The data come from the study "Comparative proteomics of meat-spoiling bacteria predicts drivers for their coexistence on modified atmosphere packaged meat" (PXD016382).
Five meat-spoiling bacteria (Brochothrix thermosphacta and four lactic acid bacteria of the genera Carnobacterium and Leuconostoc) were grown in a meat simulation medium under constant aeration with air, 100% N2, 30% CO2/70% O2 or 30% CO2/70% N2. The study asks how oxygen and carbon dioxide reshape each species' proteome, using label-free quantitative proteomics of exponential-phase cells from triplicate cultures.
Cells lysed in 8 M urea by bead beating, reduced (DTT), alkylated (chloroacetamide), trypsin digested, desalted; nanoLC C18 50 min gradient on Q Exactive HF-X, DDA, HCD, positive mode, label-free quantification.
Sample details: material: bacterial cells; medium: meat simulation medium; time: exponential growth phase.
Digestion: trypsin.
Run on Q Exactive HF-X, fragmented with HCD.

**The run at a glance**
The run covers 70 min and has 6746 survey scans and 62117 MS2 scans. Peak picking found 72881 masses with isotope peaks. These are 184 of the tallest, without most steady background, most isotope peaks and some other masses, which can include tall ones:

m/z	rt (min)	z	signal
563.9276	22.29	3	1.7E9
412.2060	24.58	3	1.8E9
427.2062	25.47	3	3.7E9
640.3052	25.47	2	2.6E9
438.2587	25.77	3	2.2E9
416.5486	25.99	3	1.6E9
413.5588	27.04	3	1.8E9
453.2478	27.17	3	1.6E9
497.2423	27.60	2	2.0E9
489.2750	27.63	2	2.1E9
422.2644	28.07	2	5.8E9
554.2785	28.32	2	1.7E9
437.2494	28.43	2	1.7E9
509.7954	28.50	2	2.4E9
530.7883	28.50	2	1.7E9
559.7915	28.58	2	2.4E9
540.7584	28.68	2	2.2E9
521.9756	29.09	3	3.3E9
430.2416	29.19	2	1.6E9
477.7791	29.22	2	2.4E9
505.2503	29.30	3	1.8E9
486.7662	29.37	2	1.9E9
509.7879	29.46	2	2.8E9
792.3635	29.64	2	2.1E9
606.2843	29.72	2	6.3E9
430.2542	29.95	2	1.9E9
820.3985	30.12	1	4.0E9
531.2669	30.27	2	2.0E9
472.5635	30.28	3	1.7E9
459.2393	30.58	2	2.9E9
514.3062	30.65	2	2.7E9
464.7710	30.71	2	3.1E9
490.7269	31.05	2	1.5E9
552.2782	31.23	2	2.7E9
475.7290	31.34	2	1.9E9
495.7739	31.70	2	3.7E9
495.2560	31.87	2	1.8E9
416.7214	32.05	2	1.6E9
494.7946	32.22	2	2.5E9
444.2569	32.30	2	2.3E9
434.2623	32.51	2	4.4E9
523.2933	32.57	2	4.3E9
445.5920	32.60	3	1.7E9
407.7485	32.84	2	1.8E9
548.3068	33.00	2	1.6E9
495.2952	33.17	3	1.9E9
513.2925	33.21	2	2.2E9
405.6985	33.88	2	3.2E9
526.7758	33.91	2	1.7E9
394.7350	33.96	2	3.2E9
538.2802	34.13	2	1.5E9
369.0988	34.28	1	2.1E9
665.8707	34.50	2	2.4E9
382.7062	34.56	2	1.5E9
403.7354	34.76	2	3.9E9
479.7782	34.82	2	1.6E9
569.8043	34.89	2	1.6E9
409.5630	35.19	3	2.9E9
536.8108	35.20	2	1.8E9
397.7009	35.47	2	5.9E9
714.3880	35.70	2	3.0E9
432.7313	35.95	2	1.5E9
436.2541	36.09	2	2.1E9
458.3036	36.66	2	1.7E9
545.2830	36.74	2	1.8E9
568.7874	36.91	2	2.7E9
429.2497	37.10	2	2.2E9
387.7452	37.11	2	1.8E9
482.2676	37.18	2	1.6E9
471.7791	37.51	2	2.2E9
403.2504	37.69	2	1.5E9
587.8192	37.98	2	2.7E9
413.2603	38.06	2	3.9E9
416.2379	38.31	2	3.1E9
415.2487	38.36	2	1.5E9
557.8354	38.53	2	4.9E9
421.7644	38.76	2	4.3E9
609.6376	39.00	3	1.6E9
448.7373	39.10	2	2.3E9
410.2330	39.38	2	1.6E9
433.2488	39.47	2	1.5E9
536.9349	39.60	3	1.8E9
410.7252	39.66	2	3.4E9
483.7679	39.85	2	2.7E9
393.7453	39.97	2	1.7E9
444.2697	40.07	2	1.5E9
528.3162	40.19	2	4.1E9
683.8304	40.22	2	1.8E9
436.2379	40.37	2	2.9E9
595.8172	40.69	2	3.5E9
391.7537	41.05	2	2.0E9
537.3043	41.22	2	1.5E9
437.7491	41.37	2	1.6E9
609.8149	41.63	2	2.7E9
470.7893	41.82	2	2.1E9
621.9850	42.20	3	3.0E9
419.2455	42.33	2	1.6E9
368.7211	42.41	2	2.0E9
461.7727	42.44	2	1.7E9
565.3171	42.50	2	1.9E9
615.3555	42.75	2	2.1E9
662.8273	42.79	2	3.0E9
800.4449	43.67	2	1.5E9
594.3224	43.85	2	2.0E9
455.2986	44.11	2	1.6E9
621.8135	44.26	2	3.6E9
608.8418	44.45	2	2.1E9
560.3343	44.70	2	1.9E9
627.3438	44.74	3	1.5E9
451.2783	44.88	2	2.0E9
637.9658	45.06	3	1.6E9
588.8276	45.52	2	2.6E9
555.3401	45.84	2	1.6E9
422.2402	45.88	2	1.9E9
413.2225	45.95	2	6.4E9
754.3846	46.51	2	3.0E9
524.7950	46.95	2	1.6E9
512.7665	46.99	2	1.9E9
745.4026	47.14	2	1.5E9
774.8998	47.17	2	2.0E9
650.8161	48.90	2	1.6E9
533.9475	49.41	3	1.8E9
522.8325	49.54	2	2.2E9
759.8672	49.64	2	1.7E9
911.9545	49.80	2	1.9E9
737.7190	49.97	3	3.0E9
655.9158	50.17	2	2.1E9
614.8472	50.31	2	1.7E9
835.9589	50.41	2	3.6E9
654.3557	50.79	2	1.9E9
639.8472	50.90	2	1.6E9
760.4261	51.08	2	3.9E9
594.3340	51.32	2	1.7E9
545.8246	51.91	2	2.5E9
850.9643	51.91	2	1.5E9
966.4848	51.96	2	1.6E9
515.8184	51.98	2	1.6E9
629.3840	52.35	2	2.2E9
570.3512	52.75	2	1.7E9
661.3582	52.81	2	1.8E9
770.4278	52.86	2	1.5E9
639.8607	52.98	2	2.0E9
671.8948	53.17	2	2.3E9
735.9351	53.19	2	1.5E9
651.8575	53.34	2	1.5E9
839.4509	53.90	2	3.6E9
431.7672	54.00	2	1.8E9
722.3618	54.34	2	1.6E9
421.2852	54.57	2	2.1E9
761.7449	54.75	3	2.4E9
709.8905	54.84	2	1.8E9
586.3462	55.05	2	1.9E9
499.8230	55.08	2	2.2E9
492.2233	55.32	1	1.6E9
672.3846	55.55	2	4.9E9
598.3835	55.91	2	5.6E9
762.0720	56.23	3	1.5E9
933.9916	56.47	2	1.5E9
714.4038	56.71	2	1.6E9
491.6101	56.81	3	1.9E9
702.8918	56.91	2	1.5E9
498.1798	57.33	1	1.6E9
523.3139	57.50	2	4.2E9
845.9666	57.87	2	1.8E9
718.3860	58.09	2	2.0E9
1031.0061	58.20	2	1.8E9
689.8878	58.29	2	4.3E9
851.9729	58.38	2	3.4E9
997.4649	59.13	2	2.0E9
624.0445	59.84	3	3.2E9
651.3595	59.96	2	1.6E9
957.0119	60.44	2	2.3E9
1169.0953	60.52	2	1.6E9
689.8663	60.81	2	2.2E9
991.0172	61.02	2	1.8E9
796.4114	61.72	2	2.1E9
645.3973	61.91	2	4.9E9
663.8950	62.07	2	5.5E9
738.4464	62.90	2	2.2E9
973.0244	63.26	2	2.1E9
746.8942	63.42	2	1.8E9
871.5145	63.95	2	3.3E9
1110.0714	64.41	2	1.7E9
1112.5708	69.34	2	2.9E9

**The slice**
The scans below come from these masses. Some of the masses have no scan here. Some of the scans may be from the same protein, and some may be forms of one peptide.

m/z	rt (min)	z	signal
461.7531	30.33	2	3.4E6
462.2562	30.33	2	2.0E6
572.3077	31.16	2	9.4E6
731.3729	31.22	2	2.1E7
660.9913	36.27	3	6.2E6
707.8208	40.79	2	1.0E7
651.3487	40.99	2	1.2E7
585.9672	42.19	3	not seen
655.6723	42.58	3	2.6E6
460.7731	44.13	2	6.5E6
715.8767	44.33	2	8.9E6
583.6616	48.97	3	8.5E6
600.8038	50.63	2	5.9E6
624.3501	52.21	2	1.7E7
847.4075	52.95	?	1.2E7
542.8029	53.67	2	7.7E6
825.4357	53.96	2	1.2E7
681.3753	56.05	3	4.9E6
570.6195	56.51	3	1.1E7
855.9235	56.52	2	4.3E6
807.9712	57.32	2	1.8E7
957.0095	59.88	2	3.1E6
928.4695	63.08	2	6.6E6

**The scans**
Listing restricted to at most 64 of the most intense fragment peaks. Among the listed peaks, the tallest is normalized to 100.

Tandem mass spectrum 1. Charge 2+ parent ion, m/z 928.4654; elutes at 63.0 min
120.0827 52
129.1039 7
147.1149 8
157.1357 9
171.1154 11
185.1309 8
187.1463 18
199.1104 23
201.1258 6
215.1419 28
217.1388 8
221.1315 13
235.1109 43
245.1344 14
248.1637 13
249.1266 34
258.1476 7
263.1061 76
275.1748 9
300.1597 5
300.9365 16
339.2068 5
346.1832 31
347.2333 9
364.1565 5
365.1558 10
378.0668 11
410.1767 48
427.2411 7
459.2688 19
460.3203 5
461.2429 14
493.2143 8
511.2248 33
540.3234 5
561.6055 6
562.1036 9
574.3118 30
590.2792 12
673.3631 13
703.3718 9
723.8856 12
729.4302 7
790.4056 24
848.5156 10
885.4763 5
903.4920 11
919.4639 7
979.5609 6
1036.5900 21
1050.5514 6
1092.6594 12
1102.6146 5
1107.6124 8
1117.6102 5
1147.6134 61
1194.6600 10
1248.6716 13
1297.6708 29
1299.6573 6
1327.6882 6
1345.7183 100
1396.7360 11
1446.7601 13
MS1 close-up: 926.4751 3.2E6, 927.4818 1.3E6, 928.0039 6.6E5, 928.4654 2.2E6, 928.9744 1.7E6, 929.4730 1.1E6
Proposed sequence: DFFTPTPFLSLEGEQK, fairly confident, 90%
From: Rqc2 homolog RqcH (rqcH, A0A2R8A0A1)
Peak assignments:
- 147.1149: y1 +K
- 275.1748: y2 +Q
- 461.2429: y4 +GE
- 703.3718: y6 +LE
- 790.4056: y7 +S
- 903.4920: y8 +L
- 1050.5514: y9 +F
- 1147.6134: y10 +P
- 574.3118: y10^2
- 1248.6716: y11 +T
- 1345.7183: y12 +P
- 673.3631: y12^2
- 1446.7601: y13 +T
- 723.8856: y13^2
- 263.1061: b2 +DF
- 410.1767: b3 +F
- 511.2248: b4 +T
- 129.1039: y1-H2O
- 258.1476: y2-NH3
- 885.4763: y8-H2O
- 493.2143: b4-H2O
- 235.1109: a2
- 919.4639: precursor-H2O^2
- 171.1154: internal-TP-CO
- 199.1104: internal-TP
- 201.1258: internal-LS
- 221.1315: internal-FT-CO
- 249.1266: internal-FT
- 300.1597: internal-TPT
- 346.1832: internal-FTP
- 459.2688: internal-TPFL
- 120.0827: F immonium

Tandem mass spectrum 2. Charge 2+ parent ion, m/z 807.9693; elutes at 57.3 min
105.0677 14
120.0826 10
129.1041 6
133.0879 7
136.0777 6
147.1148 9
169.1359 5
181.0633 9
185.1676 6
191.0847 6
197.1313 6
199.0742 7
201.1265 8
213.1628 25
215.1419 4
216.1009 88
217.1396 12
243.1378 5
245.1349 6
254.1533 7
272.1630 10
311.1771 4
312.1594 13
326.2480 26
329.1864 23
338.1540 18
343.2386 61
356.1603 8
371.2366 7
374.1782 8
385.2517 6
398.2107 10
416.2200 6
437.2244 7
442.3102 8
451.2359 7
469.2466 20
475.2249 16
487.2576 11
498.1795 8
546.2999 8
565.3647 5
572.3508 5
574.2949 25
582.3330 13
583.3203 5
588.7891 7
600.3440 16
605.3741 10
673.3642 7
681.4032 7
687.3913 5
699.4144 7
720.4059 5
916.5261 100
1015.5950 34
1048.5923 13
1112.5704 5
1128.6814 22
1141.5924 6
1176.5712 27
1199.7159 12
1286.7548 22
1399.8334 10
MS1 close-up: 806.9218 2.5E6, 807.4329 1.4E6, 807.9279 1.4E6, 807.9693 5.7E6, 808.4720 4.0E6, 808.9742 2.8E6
Proposed sequence: SQLSALVPVDYVPVK, confident, 99%
From: Rqc2 homolog RqcH (rqcH, A0A2R8A0A1)
Peak assignments:
- 147.1148: y1 +K
- 343.2386: y3 +PV
- 442.3102: y4 +V
- 605.3741: y5 +Y
- 720.4059: y6 +D
- 916.5261: y8 +PV
- 1015.5950: y9 +V
- 1128.6814: y10 +L
- 1199.7159: y11 +A
- 1286.7548: y12 +S
- 1399.8334: y13 +L
- 216.1009: b2 +SQ
- 329.1864: b3 +L
- 416.2200: b4 +S
- 487.2576: b5 +A
- 600.3440: b6 +L
- 699.4144: b7 +V
- 129.1041: y1-H2O
- 199.0742: b2-NH3
- 311.1771: b3-H2O
- 312.1594: b3-NH3
- 398.2107: b4-H2O
- 469.2466: b5-H2O
- 582.3330: b6-H2O
- 583.3203: b6-NH3
- 681.4032: b7-H2O
- 572.3508: a6
- 169.1359: internal-VP-CO
- 185.1676: internal-LV-CO
- 197.1313: internal-VP
- 201.1265: internal-LS
- 213.1628: internal-LV
- 254.1533: internal-LSA-H2O
- 272.1630: internal-LSA
- 371.2366: internal-SALV
- 385.2517: internal-LSAL
- 475.2249: internal-PVDY
- 574.2949: internal-PVDYV
- 136.0777: Y immonium

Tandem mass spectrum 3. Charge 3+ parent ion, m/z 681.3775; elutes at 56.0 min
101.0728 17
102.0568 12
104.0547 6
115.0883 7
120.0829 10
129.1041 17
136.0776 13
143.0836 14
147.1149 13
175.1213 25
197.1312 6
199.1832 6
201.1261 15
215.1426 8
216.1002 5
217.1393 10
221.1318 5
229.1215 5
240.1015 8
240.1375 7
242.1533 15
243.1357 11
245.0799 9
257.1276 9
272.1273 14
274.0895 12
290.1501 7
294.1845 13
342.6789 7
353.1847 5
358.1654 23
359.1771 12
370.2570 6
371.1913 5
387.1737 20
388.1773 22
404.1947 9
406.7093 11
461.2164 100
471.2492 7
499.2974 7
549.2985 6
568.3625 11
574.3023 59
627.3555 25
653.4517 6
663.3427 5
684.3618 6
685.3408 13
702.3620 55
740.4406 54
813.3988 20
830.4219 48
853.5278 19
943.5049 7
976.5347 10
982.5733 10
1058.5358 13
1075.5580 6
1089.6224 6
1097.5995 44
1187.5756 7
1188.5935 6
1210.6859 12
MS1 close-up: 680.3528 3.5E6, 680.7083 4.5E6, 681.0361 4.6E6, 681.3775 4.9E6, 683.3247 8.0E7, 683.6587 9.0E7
Proposed sequence: KQLEGAILEDIQQIGNDR as its M+2 isotope, confident, 99%
From: Rqc2 homolog RqcH (rqcH, A0A2R8A0A1)
Peak assignments:
- 175.1213: y1 +R
- 290.1501: y2 +D
- 404.1947: y3 +N
- 461.2164: y4 +G
- 574.3023: y5 +I
- 702.3620: y6 +Q
- 830.4219: y7 +Q
- 943.5049: y8 +I
- 1058.5358: y9 +D
- 1187.5756: y10 +E
- 499.2974: b4
- 627.3555: b6 +GA
- 740.4406: b7 +I
- 853.5278: b8 +L
- 982.5733: b9 +E
- 1097.5995: b10 +D
- 549.2985: b10^2
- 1210.6859: b11 +I
- 685.3408: y6-NH3
- 342.6789: y6-H2O^2
- 813.3988: y7-NH3
- 406.7093: y7-H2O^2
- 240.1375: b2-NH3
- 201.1261: internal-DI-CO
- 215.1426: internal-LE-CO
- 229.1215: internal-DI
- 242.1533: internal-QL
- 243.1357: internal-LE
- 245.0799: internal-ED
- 257.1276: internal-QQ
- 358.1654: internal-LED
- 471.2492: internal-ILED
- 101.0728: Q immonium
- 102.0568: E immonium

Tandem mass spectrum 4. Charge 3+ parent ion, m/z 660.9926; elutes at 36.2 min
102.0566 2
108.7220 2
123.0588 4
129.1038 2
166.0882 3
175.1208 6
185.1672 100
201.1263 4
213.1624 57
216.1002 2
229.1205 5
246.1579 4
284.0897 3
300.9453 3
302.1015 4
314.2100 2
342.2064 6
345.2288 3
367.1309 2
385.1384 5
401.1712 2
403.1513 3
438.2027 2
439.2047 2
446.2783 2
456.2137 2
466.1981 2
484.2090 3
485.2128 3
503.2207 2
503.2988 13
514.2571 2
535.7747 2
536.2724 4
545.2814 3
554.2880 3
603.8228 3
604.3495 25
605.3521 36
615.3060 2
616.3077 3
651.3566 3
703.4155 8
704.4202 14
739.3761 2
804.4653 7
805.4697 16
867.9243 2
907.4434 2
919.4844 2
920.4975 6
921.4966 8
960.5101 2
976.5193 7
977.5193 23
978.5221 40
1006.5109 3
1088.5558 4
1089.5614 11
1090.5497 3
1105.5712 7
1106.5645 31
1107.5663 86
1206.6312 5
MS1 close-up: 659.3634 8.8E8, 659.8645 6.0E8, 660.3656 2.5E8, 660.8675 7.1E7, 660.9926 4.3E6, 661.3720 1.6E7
Proposed sequence: not identified

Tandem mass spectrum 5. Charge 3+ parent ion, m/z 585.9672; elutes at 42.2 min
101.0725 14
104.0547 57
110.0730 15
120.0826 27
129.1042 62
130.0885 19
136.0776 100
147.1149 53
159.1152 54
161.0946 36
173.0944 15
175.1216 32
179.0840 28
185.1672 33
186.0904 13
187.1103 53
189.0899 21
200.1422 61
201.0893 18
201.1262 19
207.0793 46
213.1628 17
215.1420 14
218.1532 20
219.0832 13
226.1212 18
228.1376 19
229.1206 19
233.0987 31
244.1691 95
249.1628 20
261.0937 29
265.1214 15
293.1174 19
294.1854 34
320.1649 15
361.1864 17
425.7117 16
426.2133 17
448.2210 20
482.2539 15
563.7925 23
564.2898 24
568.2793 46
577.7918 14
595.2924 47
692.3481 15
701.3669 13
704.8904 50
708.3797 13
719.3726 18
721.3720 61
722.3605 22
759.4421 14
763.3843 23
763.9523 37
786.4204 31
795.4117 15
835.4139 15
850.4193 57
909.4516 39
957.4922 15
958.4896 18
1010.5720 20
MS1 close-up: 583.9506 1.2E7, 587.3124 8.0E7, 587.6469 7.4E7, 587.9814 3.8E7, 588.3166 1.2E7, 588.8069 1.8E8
Proposed sequence: SVMPGATYLNPPHQDK as its M+1 isotope, fairly confident, 85%
From: Rqc2 homolog RqcH (rqcH, A0A2R8A0A1)
Peak assignments:
- 147.1149: y1 +K
- 721.3720: y6
- 361.1864: y6^2
- 835.4139: y7 +N
- 719.3726: y13^2
- 187.1103: b2 +SV
- 129.1042: y1-H2O
- 130.0885: y1-NH3
- 159.1152: a2
- 226.1212: internal-PGA
- 101.0725: Q immonium
- 104.0547: M immonium
- 110.0730: H immonium
- 136.0776: Y immonium

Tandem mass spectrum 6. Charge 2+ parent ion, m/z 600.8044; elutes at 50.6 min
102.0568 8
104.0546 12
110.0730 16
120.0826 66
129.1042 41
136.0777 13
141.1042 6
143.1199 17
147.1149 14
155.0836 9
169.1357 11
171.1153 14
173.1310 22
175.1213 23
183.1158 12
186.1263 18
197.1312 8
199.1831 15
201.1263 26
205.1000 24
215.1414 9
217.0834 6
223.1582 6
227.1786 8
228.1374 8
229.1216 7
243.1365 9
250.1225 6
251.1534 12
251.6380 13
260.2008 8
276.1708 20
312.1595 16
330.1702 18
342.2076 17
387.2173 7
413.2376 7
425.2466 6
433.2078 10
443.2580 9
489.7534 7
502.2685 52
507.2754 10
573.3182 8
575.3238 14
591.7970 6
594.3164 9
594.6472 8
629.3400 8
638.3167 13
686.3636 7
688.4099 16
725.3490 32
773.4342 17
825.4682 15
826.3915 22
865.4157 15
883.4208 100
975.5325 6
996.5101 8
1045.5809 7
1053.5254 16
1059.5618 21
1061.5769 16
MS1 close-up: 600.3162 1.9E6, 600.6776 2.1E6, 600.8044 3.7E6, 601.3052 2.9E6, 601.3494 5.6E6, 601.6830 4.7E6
Proposed sequence: FGIGTSMNFAR, confident, 99%
From: DUF1648 domain-containing protein (CKN69_07590, A0A7Z8G4Q1)
Peak assignments:
- 175.1213: y1 +R
- 507.2754: y4 +NFA
- 638.3167: y5 +M
- 725.3490: y6 +S
- 826.3915: y7 +T
- 883.4208: y8 +G
- 996.5101: y9 +I
- 1053.5254: y10 +G
- 205.1000: b2 +FG
- 865.4157: y8-H2O
- 433.2078: y8-H2O^2
- 489.7534: y9-H2O^2
- 591.7970: precursor-H2O^2
- 228.1374: internal-GIG
- 104.0546: M immonium
- 120.0826: F immonium

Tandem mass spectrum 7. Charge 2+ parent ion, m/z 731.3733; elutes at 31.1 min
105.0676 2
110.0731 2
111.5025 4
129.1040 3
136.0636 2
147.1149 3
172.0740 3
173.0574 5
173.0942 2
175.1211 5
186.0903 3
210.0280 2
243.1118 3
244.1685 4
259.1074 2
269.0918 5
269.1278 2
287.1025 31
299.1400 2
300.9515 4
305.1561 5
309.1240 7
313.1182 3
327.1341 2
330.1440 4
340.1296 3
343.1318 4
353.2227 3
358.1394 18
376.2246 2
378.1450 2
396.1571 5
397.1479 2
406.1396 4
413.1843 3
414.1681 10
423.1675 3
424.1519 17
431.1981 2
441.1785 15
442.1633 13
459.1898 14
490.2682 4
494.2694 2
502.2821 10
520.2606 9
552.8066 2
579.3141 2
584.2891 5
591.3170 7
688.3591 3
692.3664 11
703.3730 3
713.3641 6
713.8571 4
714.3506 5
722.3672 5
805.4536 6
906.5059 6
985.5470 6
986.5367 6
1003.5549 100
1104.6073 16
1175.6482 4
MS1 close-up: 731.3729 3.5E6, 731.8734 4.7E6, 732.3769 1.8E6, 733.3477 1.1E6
Proposed sequence: DGNATPTLTTNTQK, confident, 99%
From: Rqc2 homolog RqcH (rqcH, A0A2R8A0A1)
Peak assignments:
- 147.1149: y1 +K
- 376.2246: y3 +TQ
- 490.2682: y4 +N
- 591.3170: y5 +T
- 692.3664: y6 +T
- 805.4536: y7 +L
- 906.5059: y8 +T
- 1003.5549: y9 +P
- 502.2821: y9^2
- 1104.6073: y10 +T
- 552.8066: y10^2
- 1175.6482: y11 +A
- 173.0574: b2 +DG
- 287.1025: b3 +N
- 358.1394: b4 +A
- 459.1898: b5 +T
- 129.1040: y1-H2O
- 985.5470: y9-H2O
- 986.5367: y9-NH3
- 579.3141: y11-H2O^2
- 269.0918: b3-H2O
- 340.1296: b4-H2O
- 441.1785: b5-H2O
- 442.1633: b5-NH3
- 259.1074: a3
- 330.1440: a4
- 431.1981: a5
- 722.3672: precursor-H2O^2
- 172.0740: internal-GN
- 173.0942: internal-AT
- 186.0903: internal-NA
- 243.1118: internal-GNA

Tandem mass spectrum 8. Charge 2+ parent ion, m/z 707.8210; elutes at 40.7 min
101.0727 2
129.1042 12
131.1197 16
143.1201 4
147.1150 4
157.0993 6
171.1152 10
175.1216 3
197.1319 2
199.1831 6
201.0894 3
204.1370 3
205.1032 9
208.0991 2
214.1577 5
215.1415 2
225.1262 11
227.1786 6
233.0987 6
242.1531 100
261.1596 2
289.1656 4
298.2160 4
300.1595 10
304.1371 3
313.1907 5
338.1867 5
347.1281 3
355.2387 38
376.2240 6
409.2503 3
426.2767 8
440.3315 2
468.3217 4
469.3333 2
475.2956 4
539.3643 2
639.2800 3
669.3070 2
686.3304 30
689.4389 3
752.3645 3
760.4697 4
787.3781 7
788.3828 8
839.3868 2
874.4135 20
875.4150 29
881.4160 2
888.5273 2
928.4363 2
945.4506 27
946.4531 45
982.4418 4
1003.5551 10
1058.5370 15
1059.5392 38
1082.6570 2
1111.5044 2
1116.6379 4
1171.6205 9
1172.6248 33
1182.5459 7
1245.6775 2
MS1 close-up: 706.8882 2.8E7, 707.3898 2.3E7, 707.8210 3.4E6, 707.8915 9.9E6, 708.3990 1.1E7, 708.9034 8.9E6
Proposed sequence: TMAETELADDYR, fairly confident, 90%
From: Rqc2 homolog RqcH (rqcH, A0A2R8A0A1)
Peak assignments:
- 175.1216: y1 +R
- 338.1867: y2 +Y
- 639.2800: y5 +ADD
- 752.3645: y6 +L
- 881.4160: y7 +E
- 1111.5044: y9 +ET
- 1182.5459: y10 +A
- 233.0987: b2 +TM
- 304.1371: b3 +A
- 205.1032: a2
Likely also present: LQIIASTPGNENR/2 at m/z 706.89, with b2 242.1531, y2 289.1656, b3 355.2387, b4 468.3217, b5 539.3643, y6 686.3304, y7 787.3781, y8 874.4135, y9 945.4506, y10 1058.5370, y11 1171.6205

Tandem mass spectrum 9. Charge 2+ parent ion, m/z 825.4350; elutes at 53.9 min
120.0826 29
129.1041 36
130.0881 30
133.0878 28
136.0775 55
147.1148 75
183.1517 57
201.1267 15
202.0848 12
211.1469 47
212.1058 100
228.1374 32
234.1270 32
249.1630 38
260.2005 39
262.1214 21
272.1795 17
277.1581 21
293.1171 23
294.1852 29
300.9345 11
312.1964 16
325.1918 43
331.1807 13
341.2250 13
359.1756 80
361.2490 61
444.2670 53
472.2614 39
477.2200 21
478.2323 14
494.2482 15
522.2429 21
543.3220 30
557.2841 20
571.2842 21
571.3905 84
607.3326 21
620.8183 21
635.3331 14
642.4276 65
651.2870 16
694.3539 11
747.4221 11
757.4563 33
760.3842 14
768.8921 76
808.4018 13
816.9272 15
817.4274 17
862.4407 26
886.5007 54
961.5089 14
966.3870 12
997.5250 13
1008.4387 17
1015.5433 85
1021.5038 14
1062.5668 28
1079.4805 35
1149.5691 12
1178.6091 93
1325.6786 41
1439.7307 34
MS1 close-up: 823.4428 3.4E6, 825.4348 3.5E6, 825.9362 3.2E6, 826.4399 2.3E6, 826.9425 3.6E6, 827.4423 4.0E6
Proposed sequence: LPNFYEEDAPITIK, confident, 99%
From: Rqc2 homolog RqcH (rqcH, A0A2R8A0A1)
Peak assignments:
- 147.1148: y1 +K
- 260.2005: y2 +I
- 361.2490: y3 +T
- 571.3905: y5 +PI
- 642.4276: y6 +A
- 757.4563: y7 +D
- 886.5007: y8 +E
- 1015.5433: y9 +E
- 1178.6091: y10 +Y
- 1325.6786: y11 +F
- 1439.7307: y12 +N
- 768.8921: y13^2 +P
- 211.1469: b2 +LP
- 325.1918: b3 +N
- 472.2614: b4 +F
- 635.3331: b5 +Y
- 1008.4387: b8 +EED
- 1079.4805: b9 +A
- 129.1041: y1-H2O
- 130.0881: y1-NH3
- 997.5250: y9-H2O
- 760.3842: y13-NH3^2
- 183.1517: a2
- 444.2670: a4
- 607.3326: a5
- 816.9272: precursor-NH3^2
- 212.1058: internal-PN
- 234.1270: internal-NF-CO
- 262.1214: internal-NF
- 293.1171: internal-YE
- 294.1852: internal-PIT-H2O
- 312.1964: internal-PIT
- 359.1756: internal-PNF
- 522.2429: internal-PNFY
- 651.2870: internal-PNFYE
- 120.0826: F immonium
- 136.0775: Y immonium
- 817.4274: precursor-NH3^2 13C

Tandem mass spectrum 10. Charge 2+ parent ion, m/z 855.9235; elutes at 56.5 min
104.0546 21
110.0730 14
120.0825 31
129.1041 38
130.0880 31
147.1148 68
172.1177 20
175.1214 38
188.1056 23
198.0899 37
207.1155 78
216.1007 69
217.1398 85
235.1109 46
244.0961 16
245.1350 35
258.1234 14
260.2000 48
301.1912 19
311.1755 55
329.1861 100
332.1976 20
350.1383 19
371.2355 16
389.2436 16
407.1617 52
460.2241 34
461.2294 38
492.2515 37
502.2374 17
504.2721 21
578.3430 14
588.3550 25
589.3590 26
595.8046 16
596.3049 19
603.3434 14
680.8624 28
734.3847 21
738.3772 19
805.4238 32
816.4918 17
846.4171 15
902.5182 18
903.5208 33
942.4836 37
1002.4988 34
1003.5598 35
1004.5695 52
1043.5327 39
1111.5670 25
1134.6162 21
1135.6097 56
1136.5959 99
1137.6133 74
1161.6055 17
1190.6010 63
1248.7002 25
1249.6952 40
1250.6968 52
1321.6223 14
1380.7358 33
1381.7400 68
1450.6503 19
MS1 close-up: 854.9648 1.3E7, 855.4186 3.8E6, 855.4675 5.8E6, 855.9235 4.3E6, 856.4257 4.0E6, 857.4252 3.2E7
Proposed sequence: SFDGIFTHAMVDELK as its M+1 isotope, confident, 99%
From: Rqc2 homolog RqcH (rqcH, A0A2R8A0A1)
Peak assignments:
- 147.1148: y1 +K
- 260.2000: y2 +L
- 389.2436: y3 +E
- 504.2721: y4 +D
- 603.3434: y5 +V
- 734.3847: y6 +M
- 805.4238: y7 +A
- 942.4836: y8 +H
- 1043.5327: y9 +T
- 1190.6010: y10 +F
- 595.8046: y10^2
- 680.8624: y12^2 +GI
- 738.3772: y13^2 +D
- 235.1109: b2 +SF
- 350.1383: b3 +D
- 407.1617: b4 +G
- 1450.6503: b13
- 129.1041: y1-H2O
- 130.0880: y1-NH3
- 371.2355: y3-H2O
- 502.2374: b5-H2O
- 207.1155: a2
- 846.4171: precursor-H2O^2
- 104.0546: M immonium
- 110.0730: H immonium
- 120.0825: F immonium
- 596.3049: y10^2 13C

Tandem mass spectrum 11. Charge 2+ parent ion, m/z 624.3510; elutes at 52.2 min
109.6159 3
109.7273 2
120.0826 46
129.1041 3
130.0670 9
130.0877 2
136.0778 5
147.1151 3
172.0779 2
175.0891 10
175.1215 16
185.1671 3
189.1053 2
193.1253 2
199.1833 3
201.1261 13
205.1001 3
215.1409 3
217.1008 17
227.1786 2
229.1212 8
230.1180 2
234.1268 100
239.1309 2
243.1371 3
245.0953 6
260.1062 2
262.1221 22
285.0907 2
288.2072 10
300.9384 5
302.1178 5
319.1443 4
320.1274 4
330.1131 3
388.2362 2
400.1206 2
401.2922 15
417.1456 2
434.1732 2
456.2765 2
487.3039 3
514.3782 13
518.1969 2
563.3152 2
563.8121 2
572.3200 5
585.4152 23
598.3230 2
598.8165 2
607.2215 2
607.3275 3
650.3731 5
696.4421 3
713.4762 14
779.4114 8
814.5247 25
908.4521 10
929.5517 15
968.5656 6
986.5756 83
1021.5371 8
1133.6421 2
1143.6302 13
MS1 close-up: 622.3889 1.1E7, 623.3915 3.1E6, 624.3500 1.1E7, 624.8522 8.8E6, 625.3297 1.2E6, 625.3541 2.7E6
Proposed sequence: NFGDTQALLLR, confident, 99%
From: Uncharacterized protein (CKN69_08055, A0A2R8A038)
Peak assignments:
- 175.1215: y1 +R
- 288.2072: y2 +L
- 401.2922: y3 +L
- 514.3782: y4 +L
- 585.4152: y5 +A
- 713.4762: y6 +Q
- 814.5247: y7 +T
- 929.5517: y8 +D
- 986.5756: y9 +G
- 1133.6421: y10 +F
- 262.1221: b2 +NF
- 319.1443: b3 +G
- 434.1732: b4 +D
- 456.2765: y8-H2O^2
- 968.5656: y9-H2O
- 245.0953: b2-NH3
- 302.1178: b3-NH3
- 417.1456: b4-NH3
- 518.1969: b5-NH3
- 234.1268: a2
- 199.1833: internal-LL-CO
- 205.1001: internal-FG
- 227.1786: internal-LL
- 230.1180: internal-TQ
- 320.1274: internal-FGD
- 120.0826: F immonium

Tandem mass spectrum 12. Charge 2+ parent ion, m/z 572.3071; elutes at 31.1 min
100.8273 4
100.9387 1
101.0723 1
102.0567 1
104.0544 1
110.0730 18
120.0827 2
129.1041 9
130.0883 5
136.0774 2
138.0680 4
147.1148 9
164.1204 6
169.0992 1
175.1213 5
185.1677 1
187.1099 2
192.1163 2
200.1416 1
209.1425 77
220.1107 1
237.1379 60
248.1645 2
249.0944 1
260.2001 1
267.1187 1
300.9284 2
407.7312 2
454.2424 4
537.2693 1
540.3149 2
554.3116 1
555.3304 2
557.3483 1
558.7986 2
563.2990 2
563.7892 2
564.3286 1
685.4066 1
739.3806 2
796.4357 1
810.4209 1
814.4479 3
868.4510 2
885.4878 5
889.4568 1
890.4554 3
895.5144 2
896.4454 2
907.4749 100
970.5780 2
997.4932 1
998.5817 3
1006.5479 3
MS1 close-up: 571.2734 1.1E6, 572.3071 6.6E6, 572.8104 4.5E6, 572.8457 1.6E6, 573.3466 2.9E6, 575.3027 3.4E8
Proposed sequence: HVPASLNSYR, confident, 99%
From: Rqc2 homolog RqcH (rqcH, A0A2R8A0A1)
Peak assignments:
- 175.1213: y1 +R
- 739.3806: y6
- 810.4209: y7 +A
- 907.4749: y8 +P
- 454.2424: y8^2
- 1006.5479: y9 +V
- 237.1379: b2 +HV
- 889.4568: y8-H2O
- 890.4554: y8-NH3
- 209.1425: a2
- 563.2990: precursor-H2O^2
- 563.7892: precursor-NH3^2
- 169.0992: internal-PA
- 110.0730: H immonium
- 136.0774: Y immonium

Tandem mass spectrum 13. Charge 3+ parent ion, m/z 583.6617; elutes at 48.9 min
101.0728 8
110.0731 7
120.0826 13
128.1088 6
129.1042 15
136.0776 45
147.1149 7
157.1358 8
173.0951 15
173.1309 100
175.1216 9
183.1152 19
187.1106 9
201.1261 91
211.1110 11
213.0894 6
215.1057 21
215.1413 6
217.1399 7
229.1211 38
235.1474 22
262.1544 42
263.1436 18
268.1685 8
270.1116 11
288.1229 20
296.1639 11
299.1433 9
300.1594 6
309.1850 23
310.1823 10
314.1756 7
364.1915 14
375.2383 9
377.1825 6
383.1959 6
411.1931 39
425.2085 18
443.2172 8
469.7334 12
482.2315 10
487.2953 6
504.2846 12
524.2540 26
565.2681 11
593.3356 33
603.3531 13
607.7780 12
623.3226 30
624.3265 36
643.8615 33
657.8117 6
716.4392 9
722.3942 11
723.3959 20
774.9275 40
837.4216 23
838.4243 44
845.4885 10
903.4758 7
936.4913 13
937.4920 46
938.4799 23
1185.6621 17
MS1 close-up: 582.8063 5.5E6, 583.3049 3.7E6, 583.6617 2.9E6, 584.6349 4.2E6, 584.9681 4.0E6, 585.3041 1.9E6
Proposed sequence: TVYVTPDKELVESLR, confident, 99%
From: Rqc2 homolog RqcH (rqcH, A0A2R8A0A1)
Peak assignments:
- 175.1216: y1 +R
- 375.2383: y3 +SL
- 504.2846: y4 +E
- 603.3531: y5 +V
- 716.4392: y6 +L
- 845.4885: y7 +E
- 487.2953: y8^2 +K
- 1185.6621: y10 +PD
- 593.3356: y10^2
- 643.8615: y11^2 +T
- 774.9275: y13^2 +YV
- 201.1261: b2 +TV
- 364.1915: b3 +Y
- 183.1152: b2-H2O
- 173.1309: a2
- 136.0776: Y immonium
Likely also present: EVVDVVFDSR/2 at m/z 582.81, with b2 229.1211, y2 262.1544, y3 377.1825, b4 443.2172, y4 524.2540, y5 623.3226, y6 722.3942, y7 837.4216, y8 936.4913

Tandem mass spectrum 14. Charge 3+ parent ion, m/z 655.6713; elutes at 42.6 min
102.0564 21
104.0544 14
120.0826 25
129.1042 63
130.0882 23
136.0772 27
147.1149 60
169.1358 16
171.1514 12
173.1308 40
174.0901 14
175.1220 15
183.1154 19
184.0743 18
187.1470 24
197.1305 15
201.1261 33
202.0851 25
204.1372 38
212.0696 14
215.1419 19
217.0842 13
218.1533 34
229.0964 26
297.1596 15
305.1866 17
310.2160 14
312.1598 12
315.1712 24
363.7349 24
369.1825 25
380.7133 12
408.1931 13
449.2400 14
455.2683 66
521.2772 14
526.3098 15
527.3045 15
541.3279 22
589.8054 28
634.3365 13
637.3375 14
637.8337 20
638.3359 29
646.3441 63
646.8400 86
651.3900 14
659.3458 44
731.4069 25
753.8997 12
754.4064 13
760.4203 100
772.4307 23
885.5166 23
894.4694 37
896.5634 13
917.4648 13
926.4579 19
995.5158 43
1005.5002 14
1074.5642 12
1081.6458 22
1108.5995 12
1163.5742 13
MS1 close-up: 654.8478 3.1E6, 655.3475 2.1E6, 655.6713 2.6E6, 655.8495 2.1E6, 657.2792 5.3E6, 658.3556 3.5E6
Proposed sequence: LSEETLSMNSIPHHIEK, fairly confident, 90%
From: Uncharacterized protein (CKN69_08055, A0A2R8A038)
Peak assignments:
- 147.1149: y1 +K
- 526.3098: y4 +HIE
- 760.4203: y6 +PH
- 380.7133: y6^2
- 753.8997: y13^2
- 926.4579: y16^2 +SEE
- 201.1261: b2 +LS
- 129.1042: y1-H2O
- 130.0882: y1-NH3
- 646.3441: y5-NH3
- 183.1154: b2-H2O
- 312.1598: b3-H2O
- 173.1308: a2
- 297.1596: internal-NSI-H2O
- 315.1712: internal-NSI
- 102.0564: E immonium
- 104.0544: M immonium
- 754.4064: y13^2 13C

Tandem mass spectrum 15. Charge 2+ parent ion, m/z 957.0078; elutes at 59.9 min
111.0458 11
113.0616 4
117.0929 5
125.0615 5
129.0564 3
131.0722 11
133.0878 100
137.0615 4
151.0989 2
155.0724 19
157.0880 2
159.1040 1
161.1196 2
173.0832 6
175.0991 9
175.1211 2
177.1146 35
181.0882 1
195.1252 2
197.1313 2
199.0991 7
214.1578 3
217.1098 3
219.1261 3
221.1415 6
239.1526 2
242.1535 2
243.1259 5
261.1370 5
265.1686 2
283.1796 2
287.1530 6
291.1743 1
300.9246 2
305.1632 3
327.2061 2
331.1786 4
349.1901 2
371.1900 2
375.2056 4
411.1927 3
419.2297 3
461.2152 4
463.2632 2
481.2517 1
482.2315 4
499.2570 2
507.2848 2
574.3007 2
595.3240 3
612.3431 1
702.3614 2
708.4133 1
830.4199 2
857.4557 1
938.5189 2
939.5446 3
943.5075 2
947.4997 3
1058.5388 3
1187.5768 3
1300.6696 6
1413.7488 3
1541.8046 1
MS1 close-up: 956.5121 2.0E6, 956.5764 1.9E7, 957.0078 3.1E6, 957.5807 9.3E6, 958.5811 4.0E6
Proposed sequence: QLEGAILEDIQQIGNDR as its M+1 isotope, fairly confident, 90%
From: Rqc2 homolog RqcH (rqcH, A0A2R8A0A1)
Peak assignments:
- 175.1211: y1 +R
- 461.2152: y4 +GND
- 574.3007: y5 +I
- 702.3614: y6 +Q
- 830.4199: y7 +Q
- 943.5075: y8 +I
- 1058.5388: y9 +D
- 1187.5768: y10 +E
- 1300.6696: y11 +L
- 1413.7488: y12 +I
- 1541.8046: y14 +GA
- 242.1535: b2 +QL
- 499.2570: b5 +EGA
- 612.3431: b6 +I
- 411.1927: b4-NH3
- 482.2315: b5-NH3
- 214.1578: a2
- 947.4997: precursor-H2O^2

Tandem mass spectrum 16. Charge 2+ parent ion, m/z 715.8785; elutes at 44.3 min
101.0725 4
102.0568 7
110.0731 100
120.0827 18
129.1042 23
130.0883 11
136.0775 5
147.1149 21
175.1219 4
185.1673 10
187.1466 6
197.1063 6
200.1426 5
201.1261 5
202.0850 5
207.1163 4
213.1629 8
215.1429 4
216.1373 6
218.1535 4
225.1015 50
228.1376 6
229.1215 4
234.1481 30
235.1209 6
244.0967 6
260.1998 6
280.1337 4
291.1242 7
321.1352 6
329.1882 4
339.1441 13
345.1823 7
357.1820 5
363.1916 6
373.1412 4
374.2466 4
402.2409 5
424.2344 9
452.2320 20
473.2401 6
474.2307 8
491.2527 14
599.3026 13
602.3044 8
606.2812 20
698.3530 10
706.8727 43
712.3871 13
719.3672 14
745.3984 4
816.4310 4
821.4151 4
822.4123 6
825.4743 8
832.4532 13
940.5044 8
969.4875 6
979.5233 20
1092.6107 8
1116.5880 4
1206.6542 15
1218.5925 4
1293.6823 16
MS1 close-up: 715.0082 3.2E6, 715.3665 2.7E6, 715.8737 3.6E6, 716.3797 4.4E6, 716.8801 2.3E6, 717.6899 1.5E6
Proposed sequence: HSNIFLIDQESK, confident, 99%
From: Rqc2 homolog RqcH (rqcH, A0A2R8A0A1)
Peak assignments:
- 147.1149: y1 +K
- 234.1481: y2 +S
- 363.1916: y3 +E
- 491.2527: y4 +Q
- 606.2812: y5 +D
- 719.3672: y6 +I
- 832.4532: y7 +L
- 979.5233: y8 +F
- 1092.6107: y9 +I
- 1206.6542: y10 +N
- 1293.6823: y11 +S
- 225.1015: b2 +HS
- 339.1441: b3 +N
- 452.2320: b4 +I
- 599.3026: b5 +F
- 712.3871: b6 +L
- 825.4743: b7 +I
- 940.5044: b8 +D
- 129.1042: y1-H2O
- 130.0883: y1-NH3
- 216.1373: y2-H2O
- 345.1823: y3-H2O
- 473.2401: y4-H2O
- 474.2307: y4-NH3
- 321.1352: b3-H2O
- 197.1063: a2
- 424.2344: a4
- 706.8727: precursor-H2O^2
- 200.1426: internal-NI-CO
- 201.1261: internal-ID-CO
- 202.0850: internal-SN
- 228.1376: internal-NI
- 229.1215: internal-ID
- 244.0967: internal-DQ
- 357.1820: internal-IDQ
- 373.1412: internal-DQE
- 374.2466: internal-IFL
- 101.0725: Q immonium
- 102.0568: E immonium
- 110.0731: H immonium
- 120.0827: F immonium

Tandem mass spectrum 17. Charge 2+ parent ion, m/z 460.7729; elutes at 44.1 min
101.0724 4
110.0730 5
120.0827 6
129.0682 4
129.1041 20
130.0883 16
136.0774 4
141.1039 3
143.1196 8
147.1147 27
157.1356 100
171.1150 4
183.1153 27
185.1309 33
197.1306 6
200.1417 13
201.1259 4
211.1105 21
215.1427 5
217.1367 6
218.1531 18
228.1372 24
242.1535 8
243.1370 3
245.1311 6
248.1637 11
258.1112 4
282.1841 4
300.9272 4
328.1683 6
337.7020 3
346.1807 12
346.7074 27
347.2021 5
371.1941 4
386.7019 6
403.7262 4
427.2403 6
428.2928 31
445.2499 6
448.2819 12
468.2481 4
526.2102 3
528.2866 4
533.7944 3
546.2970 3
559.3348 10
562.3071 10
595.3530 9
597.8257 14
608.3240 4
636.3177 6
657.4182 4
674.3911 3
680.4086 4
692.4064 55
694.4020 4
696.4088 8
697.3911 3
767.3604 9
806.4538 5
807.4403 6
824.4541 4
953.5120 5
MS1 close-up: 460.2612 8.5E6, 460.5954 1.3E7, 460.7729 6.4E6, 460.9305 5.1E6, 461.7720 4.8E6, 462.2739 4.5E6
Proposed sequence: LNPFTVTK as its M+1 isotope, confident, 99%
From: Rqc2 homolog RqcH (rqcH, A0A2R8A0A1)
Peak assignments:
- 147.1147: y1 +K
- 248.1637: y2 +T
- 448.2819: y4 +TV
- 595.3530: y5 +F
- 692.4064: y6 +P
- 346.7074: y6^2
- 806.4538: y7 +N
- 403.7262: y7^2
- 228.1372: b2 +LN
- 129.1041: y1-H2O
- 130.0883: y1-NH3
- 674.3911: y6-H2O
- 337.7020: y6-H2O^2
- 211.1105: b2-NH3
- 200.1417: a2
- 328.1683: internal-PFT-H2O
- 346.1807: internal-PFT
- 445.2499: internal-PFTV
- 546.2970: internal-PFTVT
- 120.0827: F immonium

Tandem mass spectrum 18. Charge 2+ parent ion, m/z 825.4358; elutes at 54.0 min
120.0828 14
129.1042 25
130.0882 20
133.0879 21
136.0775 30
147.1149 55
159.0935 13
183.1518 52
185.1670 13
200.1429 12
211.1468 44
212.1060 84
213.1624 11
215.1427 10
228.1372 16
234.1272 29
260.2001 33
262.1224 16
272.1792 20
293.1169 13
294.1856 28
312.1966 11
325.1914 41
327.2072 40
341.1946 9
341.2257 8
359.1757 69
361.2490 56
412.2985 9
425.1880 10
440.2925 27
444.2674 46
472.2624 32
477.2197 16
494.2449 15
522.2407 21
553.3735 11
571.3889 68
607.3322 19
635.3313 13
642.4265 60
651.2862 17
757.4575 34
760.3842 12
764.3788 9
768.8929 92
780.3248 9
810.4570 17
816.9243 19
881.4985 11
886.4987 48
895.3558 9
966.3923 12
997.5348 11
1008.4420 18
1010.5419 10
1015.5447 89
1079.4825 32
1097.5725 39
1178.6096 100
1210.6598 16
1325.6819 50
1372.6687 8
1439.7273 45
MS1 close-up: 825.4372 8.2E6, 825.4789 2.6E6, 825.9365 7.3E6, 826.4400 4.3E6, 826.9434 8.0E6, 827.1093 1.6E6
The same precursor as scan 9 and at about the same time. Shared peaks include scan 9's y6, y7, y8, y9, y10, y11, y12 and y13^2.
Proposed sequence: LPNFYEEDAPITIK, confident, 99%
From: Rqc2 homolog RqcH (rqcH, A0A2R8A0A1)
Peak assignments:
- 147.1149: y1 +K
- 260.2001: y2 +I
- 361.2490: y3 +T
- 571.3889: y5 +PI
- 642.4265: y6 +A
- 757.4575: y7 +D
- 886.4987: y8 +E
- 1015.5447: y9 +E
- 1178.6096: y10 +Y
- 1325.6819: y11 +F
- 1439.7273: y12 +N
- 768.8929: y13^2 +P
- 211.1468: b2 +LP
- 325.1914: b3 +N
- 472.2624: b4 +F
- 635.3313: b5 +Y
- 764.3788: b6 +E
- 1008.4420: b8 +ED
- 1079.4825: b9 +A
- 129.1042: y1-H2O
- 130.0882: y1-NH3
- 553.3735: y5-H2O
- 997.5348: y9-H2O
- 760.3842: y13-NH3^2
- 1372.6687: b12-H2O
- 183.1518: a2
- 444.2674: a4
- 607.3322: a5
- 816.9243: precursor-NH3^2
- 212.1060: internal-PN
- 215.1427: internal-IT
- 234.1272: internal-NF-CO
- 262.1224: internal-NF
- 293.1169: internal-YE
- 294.1856: internal-PIT-H2O
- 312.1966: internal-PIT
- 359.1757: internal-PNF
- 425.1880: internal-NFY
- 522.2407: internal-PNFY
- 651.2862: internal-PNFYE
- 780.3248: internal-PNFYEE
- 120.0828: F immonium
- 136.0775: Y immonium
Likely also present: VINLLSEAGAEVIHGK/2 at m/z 825.48, with b2 213.1624, b3 327.2072, b4 440.2925, y8 810.4570, y9 881.4985, y10 1010.5419, y11 1097.5725, y12 1210.6598

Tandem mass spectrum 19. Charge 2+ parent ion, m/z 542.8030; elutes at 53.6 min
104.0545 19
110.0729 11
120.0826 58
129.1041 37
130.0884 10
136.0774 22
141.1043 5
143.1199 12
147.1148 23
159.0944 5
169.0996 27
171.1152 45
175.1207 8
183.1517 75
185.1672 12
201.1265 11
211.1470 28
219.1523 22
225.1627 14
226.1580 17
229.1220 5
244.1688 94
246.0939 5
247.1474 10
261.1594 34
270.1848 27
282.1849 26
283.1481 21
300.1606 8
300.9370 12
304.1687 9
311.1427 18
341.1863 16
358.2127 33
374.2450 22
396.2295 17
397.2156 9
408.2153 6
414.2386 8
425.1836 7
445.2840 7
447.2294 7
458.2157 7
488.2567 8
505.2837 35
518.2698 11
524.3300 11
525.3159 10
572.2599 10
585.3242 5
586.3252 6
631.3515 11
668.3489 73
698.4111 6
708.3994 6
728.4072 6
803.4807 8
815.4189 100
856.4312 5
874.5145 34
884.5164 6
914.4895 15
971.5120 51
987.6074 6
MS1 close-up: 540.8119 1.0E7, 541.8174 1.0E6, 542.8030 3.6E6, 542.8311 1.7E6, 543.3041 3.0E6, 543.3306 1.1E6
Proposed sequence: LGVFYFNPK, confident, 99%
From: DUF1648 domain-containing protein (CKN69_07590, A0A7Z8G4Q1)
Peak assignments:
- 147.1148: y1 +K
- 244.1688: y2 +P
- 358.2127: y3 +N
- 505.2837: y4 +F
- 668.3489: y5 +Y
- 815.4189: y6 +F
- 408.2153: y6^2
- 914.4895: y7 +V
- 971.5120: y8 +G
- 171.1152: b2 +LG
- 270.1848: b3 +V
- 129.1041: y1-H2O
- 130.0884: y1-NH3
- 226.1580: y2-H2O
- 341.1863: y3-NH3
- 488.2567: y4-NH3
- 143.1199: a2
- 219.1523: internal-VF-CO
- 247.1474: internal-VF
- 283.1481: internal-FY-CO
- 304.1687: internal-GVF
- 311.1427: internal-FY
- 458.2157: internal-FYF
- 572.2599: internal-FYFN
- 120.0826: F immonium
- 136.0774: Y immonium

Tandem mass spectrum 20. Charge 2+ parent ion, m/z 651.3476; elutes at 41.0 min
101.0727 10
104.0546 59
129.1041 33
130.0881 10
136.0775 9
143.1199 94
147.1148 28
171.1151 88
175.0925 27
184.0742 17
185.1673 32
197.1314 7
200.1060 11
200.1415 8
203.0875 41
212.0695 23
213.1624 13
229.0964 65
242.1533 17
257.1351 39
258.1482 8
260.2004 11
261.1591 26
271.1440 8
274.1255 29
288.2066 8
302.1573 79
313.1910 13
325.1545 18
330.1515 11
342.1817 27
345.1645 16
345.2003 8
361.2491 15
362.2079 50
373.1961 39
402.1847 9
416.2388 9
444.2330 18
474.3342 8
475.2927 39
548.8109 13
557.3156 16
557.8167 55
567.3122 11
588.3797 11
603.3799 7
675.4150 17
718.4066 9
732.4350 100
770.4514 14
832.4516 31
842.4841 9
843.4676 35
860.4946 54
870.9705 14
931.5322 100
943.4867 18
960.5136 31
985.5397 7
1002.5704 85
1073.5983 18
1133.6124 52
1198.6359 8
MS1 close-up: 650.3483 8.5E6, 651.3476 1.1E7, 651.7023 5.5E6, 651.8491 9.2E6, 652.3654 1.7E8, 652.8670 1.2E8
Proposed sequence: NNLQNDELTLK, confident, 99%
From: Rqc2 homolog RqcH (rqcH, A0A2R8A0A1)
Peak assignments:
- 147.1148: y1 +K
- 260.2004: y2 +L
- 361.2491: y3 +T
- 474.3342: y4 +L
- 603.3799: y5 +E
- 718.4066: y6 +D
- 832.4516: y7 +N
- 960.5136: y8 +Q
- 1073.5983: y9 +L
- 229.0964: b2 +NN
- 342.1817: b3 +L
- 129.1041: y1-H2O
- 130.0881: y1-NH3
- 943.4867: y8-NH3
- 212.0695: b2-NH3
- 325.1545: b3-NH3
- 101.0727: Q immonium

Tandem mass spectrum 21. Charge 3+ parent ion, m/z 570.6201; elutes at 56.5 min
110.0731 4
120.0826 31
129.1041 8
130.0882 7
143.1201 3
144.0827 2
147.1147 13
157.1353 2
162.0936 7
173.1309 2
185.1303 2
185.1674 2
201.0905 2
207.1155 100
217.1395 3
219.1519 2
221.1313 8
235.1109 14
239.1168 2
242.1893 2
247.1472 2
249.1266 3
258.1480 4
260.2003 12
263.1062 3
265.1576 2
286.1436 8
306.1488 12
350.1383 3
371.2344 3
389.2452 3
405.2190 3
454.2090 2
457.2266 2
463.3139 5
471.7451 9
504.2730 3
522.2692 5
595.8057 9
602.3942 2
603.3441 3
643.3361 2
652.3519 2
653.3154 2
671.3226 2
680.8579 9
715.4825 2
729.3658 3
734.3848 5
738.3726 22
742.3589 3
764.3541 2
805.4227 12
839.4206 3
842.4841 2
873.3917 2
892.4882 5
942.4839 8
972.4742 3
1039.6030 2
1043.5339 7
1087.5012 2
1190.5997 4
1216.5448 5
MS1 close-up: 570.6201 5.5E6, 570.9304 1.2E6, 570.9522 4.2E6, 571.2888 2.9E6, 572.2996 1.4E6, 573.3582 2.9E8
Proposed sequence: SFDGIFTHAMVDELK, confident, 99%
From: Rqc2 homolog RqcH (rqcH, A0A2R8A0A1)
Peak assignments:
- 147.1147: y1 +K
- 260.2003: y2 +L
- 389.2452: y3 +E
- 504.2730: y4 +D
- 603.3441: y5 +V
- 734.3848: y6 +M
- 805.4227: y7 +A
- 942.4839: y8 +H
- 471.7451: y8^2
- 1043.5339: y9 +T
- 522.2692: y9^2
- 1190.5997: y10 +F
- 595.8057: y10^2
- 652.3519: y11^2 +I
- 680.8579: y12^2 +G
- 738.3726: y13^2 +D
- 235.1109: b2 +SF
- 350.1383: b3 +D
- 129.1041: y1-H2O
- 130.0882: y1-NH3
- 242.1893: y2-H2O
- 371.2344: y3-H2O
- 643.3361: y11-H2O^2
- 729.3658: y13-H2O^2
- 207.1155: a2
- 221.1313: internal-FT-CO
- 239.1168: internal-TH
- 249.1266: internal-FT
- 263.1062: internal-FD
- 286.1436: internal-DGI
- 457.2266: internal-FTHA
- 110.0731: H immonium
- 120.0826: F immonium

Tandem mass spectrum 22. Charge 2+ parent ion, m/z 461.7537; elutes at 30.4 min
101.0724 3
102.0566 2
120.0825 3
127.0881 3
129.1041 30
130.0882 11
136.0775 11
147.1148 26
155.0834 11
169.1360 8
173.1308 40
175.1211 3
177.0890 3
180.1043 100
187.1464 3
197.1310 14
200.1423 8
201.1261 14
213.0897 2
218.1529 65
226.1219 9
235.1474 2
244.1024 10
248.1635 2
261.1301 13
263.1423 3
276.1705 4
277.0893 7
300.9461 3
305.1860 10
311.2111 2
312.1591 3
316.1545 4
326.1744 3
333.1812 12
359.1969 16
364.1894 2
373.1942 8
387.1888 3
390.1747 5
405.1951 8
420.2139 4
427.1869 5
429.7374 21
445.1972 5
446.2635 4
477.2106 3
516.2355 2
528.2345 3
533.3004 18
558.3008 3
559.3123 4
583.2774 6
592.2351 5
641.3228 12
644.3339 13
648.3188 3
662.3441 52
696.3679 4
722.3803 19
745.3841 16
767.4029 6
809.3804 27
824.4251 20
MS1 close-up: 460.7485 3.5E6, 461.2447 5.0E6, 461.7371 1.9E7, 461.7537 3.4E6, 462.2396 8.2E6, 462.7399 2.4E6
Against scan 13, the neutral mass is about 826.47 Da lighter. The peaks in common include that scan's b2 and b3. Shifted by that mass: that scan's y10 to 359.1969 (y3 here).
Proposed sequence: TVYVTPDK, fairly confident, 95%
From: Rqc2 homolog RqcH (rqcH, A0A2R8A0A1)
Peak assignments:
- 147.1148: y1 +K
- 359.1969: y3 +PD
- 559.3123: y5 +VT
- 722.3803: y6 +Y
- 201.1261: b2 +TV
- 364.1894: b3 +Y
- 129.1041: y1-H2O
- 130.0882: y1-NH3
- 173.1308: a2
- 136.0775: Y immonium
Likely also present: LM[Oxidation]ESLDAK/2 at m/z 461.74, with y2 218.1529, b2 261.1301, y3 333.1812, b3 390.1747, y4 446.2635, b4 477.2106, y5 533.3004, y6 662.3441, y7 809.3804

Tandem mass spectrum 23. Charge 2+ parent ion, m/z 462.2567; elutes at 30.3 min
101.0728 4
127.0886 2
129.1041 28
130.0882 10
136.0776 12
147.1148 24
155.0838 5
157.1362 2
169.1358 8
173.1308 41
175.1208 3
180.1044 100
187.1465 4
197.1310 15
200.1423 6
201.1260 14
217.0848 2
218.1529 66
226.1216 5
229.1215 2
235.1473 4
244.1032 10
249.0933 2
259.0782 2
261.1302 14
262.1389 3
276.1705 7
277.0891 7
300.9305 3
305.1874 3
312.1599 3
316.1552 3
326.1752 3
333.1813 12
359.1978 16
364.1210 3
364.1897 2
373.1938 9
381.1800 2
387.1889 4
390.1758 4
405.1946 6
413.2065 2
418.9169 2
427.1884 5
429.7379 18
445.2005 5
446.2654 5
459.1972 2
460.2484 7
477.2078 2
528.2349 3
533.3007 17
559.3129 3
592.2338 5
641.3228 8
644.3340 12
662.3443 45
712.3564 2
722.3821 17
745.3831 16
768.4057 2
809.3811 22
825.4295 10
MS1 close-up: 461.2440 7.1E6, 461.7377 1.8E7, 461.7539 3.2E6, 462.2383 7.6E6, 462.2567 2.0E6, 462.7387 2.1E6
Proposed sequence: TVYVTPDK as its M+1 isotope, confident, 99%
From: Rqc2 homolog RqcH (rqcH, A0A2R8A0A1)
Peak assignments:
- 147.1148: y1 +K
- 262.1389: y2 +D
- 359.1978: y3 +P
- 460.2484: y4 +T
- 559.3129: y5 +V
- 722.3821: y6 +Y
- 201.1260: b2 +TV
- 364.1897: b3 +Y
- 129.1041: y1-H2O
- 130.0882: y1-NH3
- 173.1308: a2
- 413.2065: internal-VTPD
- 136.0776: Y immonium

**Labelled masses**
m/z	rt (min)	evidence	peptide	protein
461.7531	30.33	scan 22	TVYVTPDK	rqcH
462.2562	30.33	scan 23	TVYVTPDK as its M+1 isotope	rqcH
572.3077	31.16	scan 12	HVPASLNSYR	rqcH
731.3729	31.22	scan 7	DGNATPTLTTNTQK	rqcH
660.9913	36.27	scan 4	unlabelled	-
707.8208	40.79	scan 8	TMAETELADDYR	rqcH
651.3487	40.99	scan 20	NNLQNDELTLK	rqcH
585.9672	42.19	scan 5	SVMPGATYLNPPHQDK as its M+1 isotope	rqcH
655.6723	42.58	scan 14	LSEETLSMNSIPHHIEK	Uncharacterized protein (A0A2R8A038)
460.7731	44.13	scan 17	LNPFTVTK as its M+1 isotope	rqcH
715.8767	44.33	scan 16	HSNIFLIDQESK	rqcH
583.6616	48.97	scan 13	TVYVTPDKELVESLR	rqcH
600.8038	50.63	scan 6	FGIGTSMNFAR	DUF1648 domain-containing protein (A0A7Z8G4Q1)
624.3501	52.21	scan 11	NFGDTQALLLR	Uncharacterized protein (A0A2R8A038)
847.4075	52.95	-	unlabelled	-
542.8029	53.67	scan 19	LGVFYFNPK	DUF1648 domain-containing protein (A0A7Z8G4Q1)
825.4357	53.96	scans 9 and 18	LPNFYEEDAPITIK	rqcH
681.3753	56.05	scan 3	KQLEGAILEDIQQIGNDR as its M+2 isotope	rqcH
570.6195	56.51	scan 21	SFDGIFTHAMVDELK	rqcH
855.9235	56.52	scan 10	SFDGIFTHAMVDELK as its M+1 isotope	rqcH
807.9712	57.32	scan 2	SQLSALVPVDYVPVK	rqcH
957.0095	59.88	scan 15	QLEGAILEDIQQIGNDR as its M+1 isotope	rqcH
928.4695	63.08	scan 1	DFFTPTPFLSLEGEQK	rqcH

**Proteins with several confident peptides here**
- Scans 1, 2, 3, 5, 7, 8, 9, 10, 12, 13, 15, 16, 17, 18, 20, 21, 22 and 23: 15 peptides of Rqc2 homolog RqcH (rqcH, A0A2R8A0A1). These scans cover residues 2-16, 81-98, 126-137, 145-178, 236-265, 315-326, 348-361, 464-474, 518-532 and 552-566 of its 568 residues.
- Scans 6 and 19: 2 peptides of DUF1648 domain-containing protein (CKN69_07590, A0A7Z8G4Q1). These scans cover residues 326-334 and 344-354 of its 376 residues.
- Scans 11 and 14: 2 peptides of Uncharacterized protein (CKN69_08055, A0A2R8A038). These scans cover residues 36-63 of its 91 residues.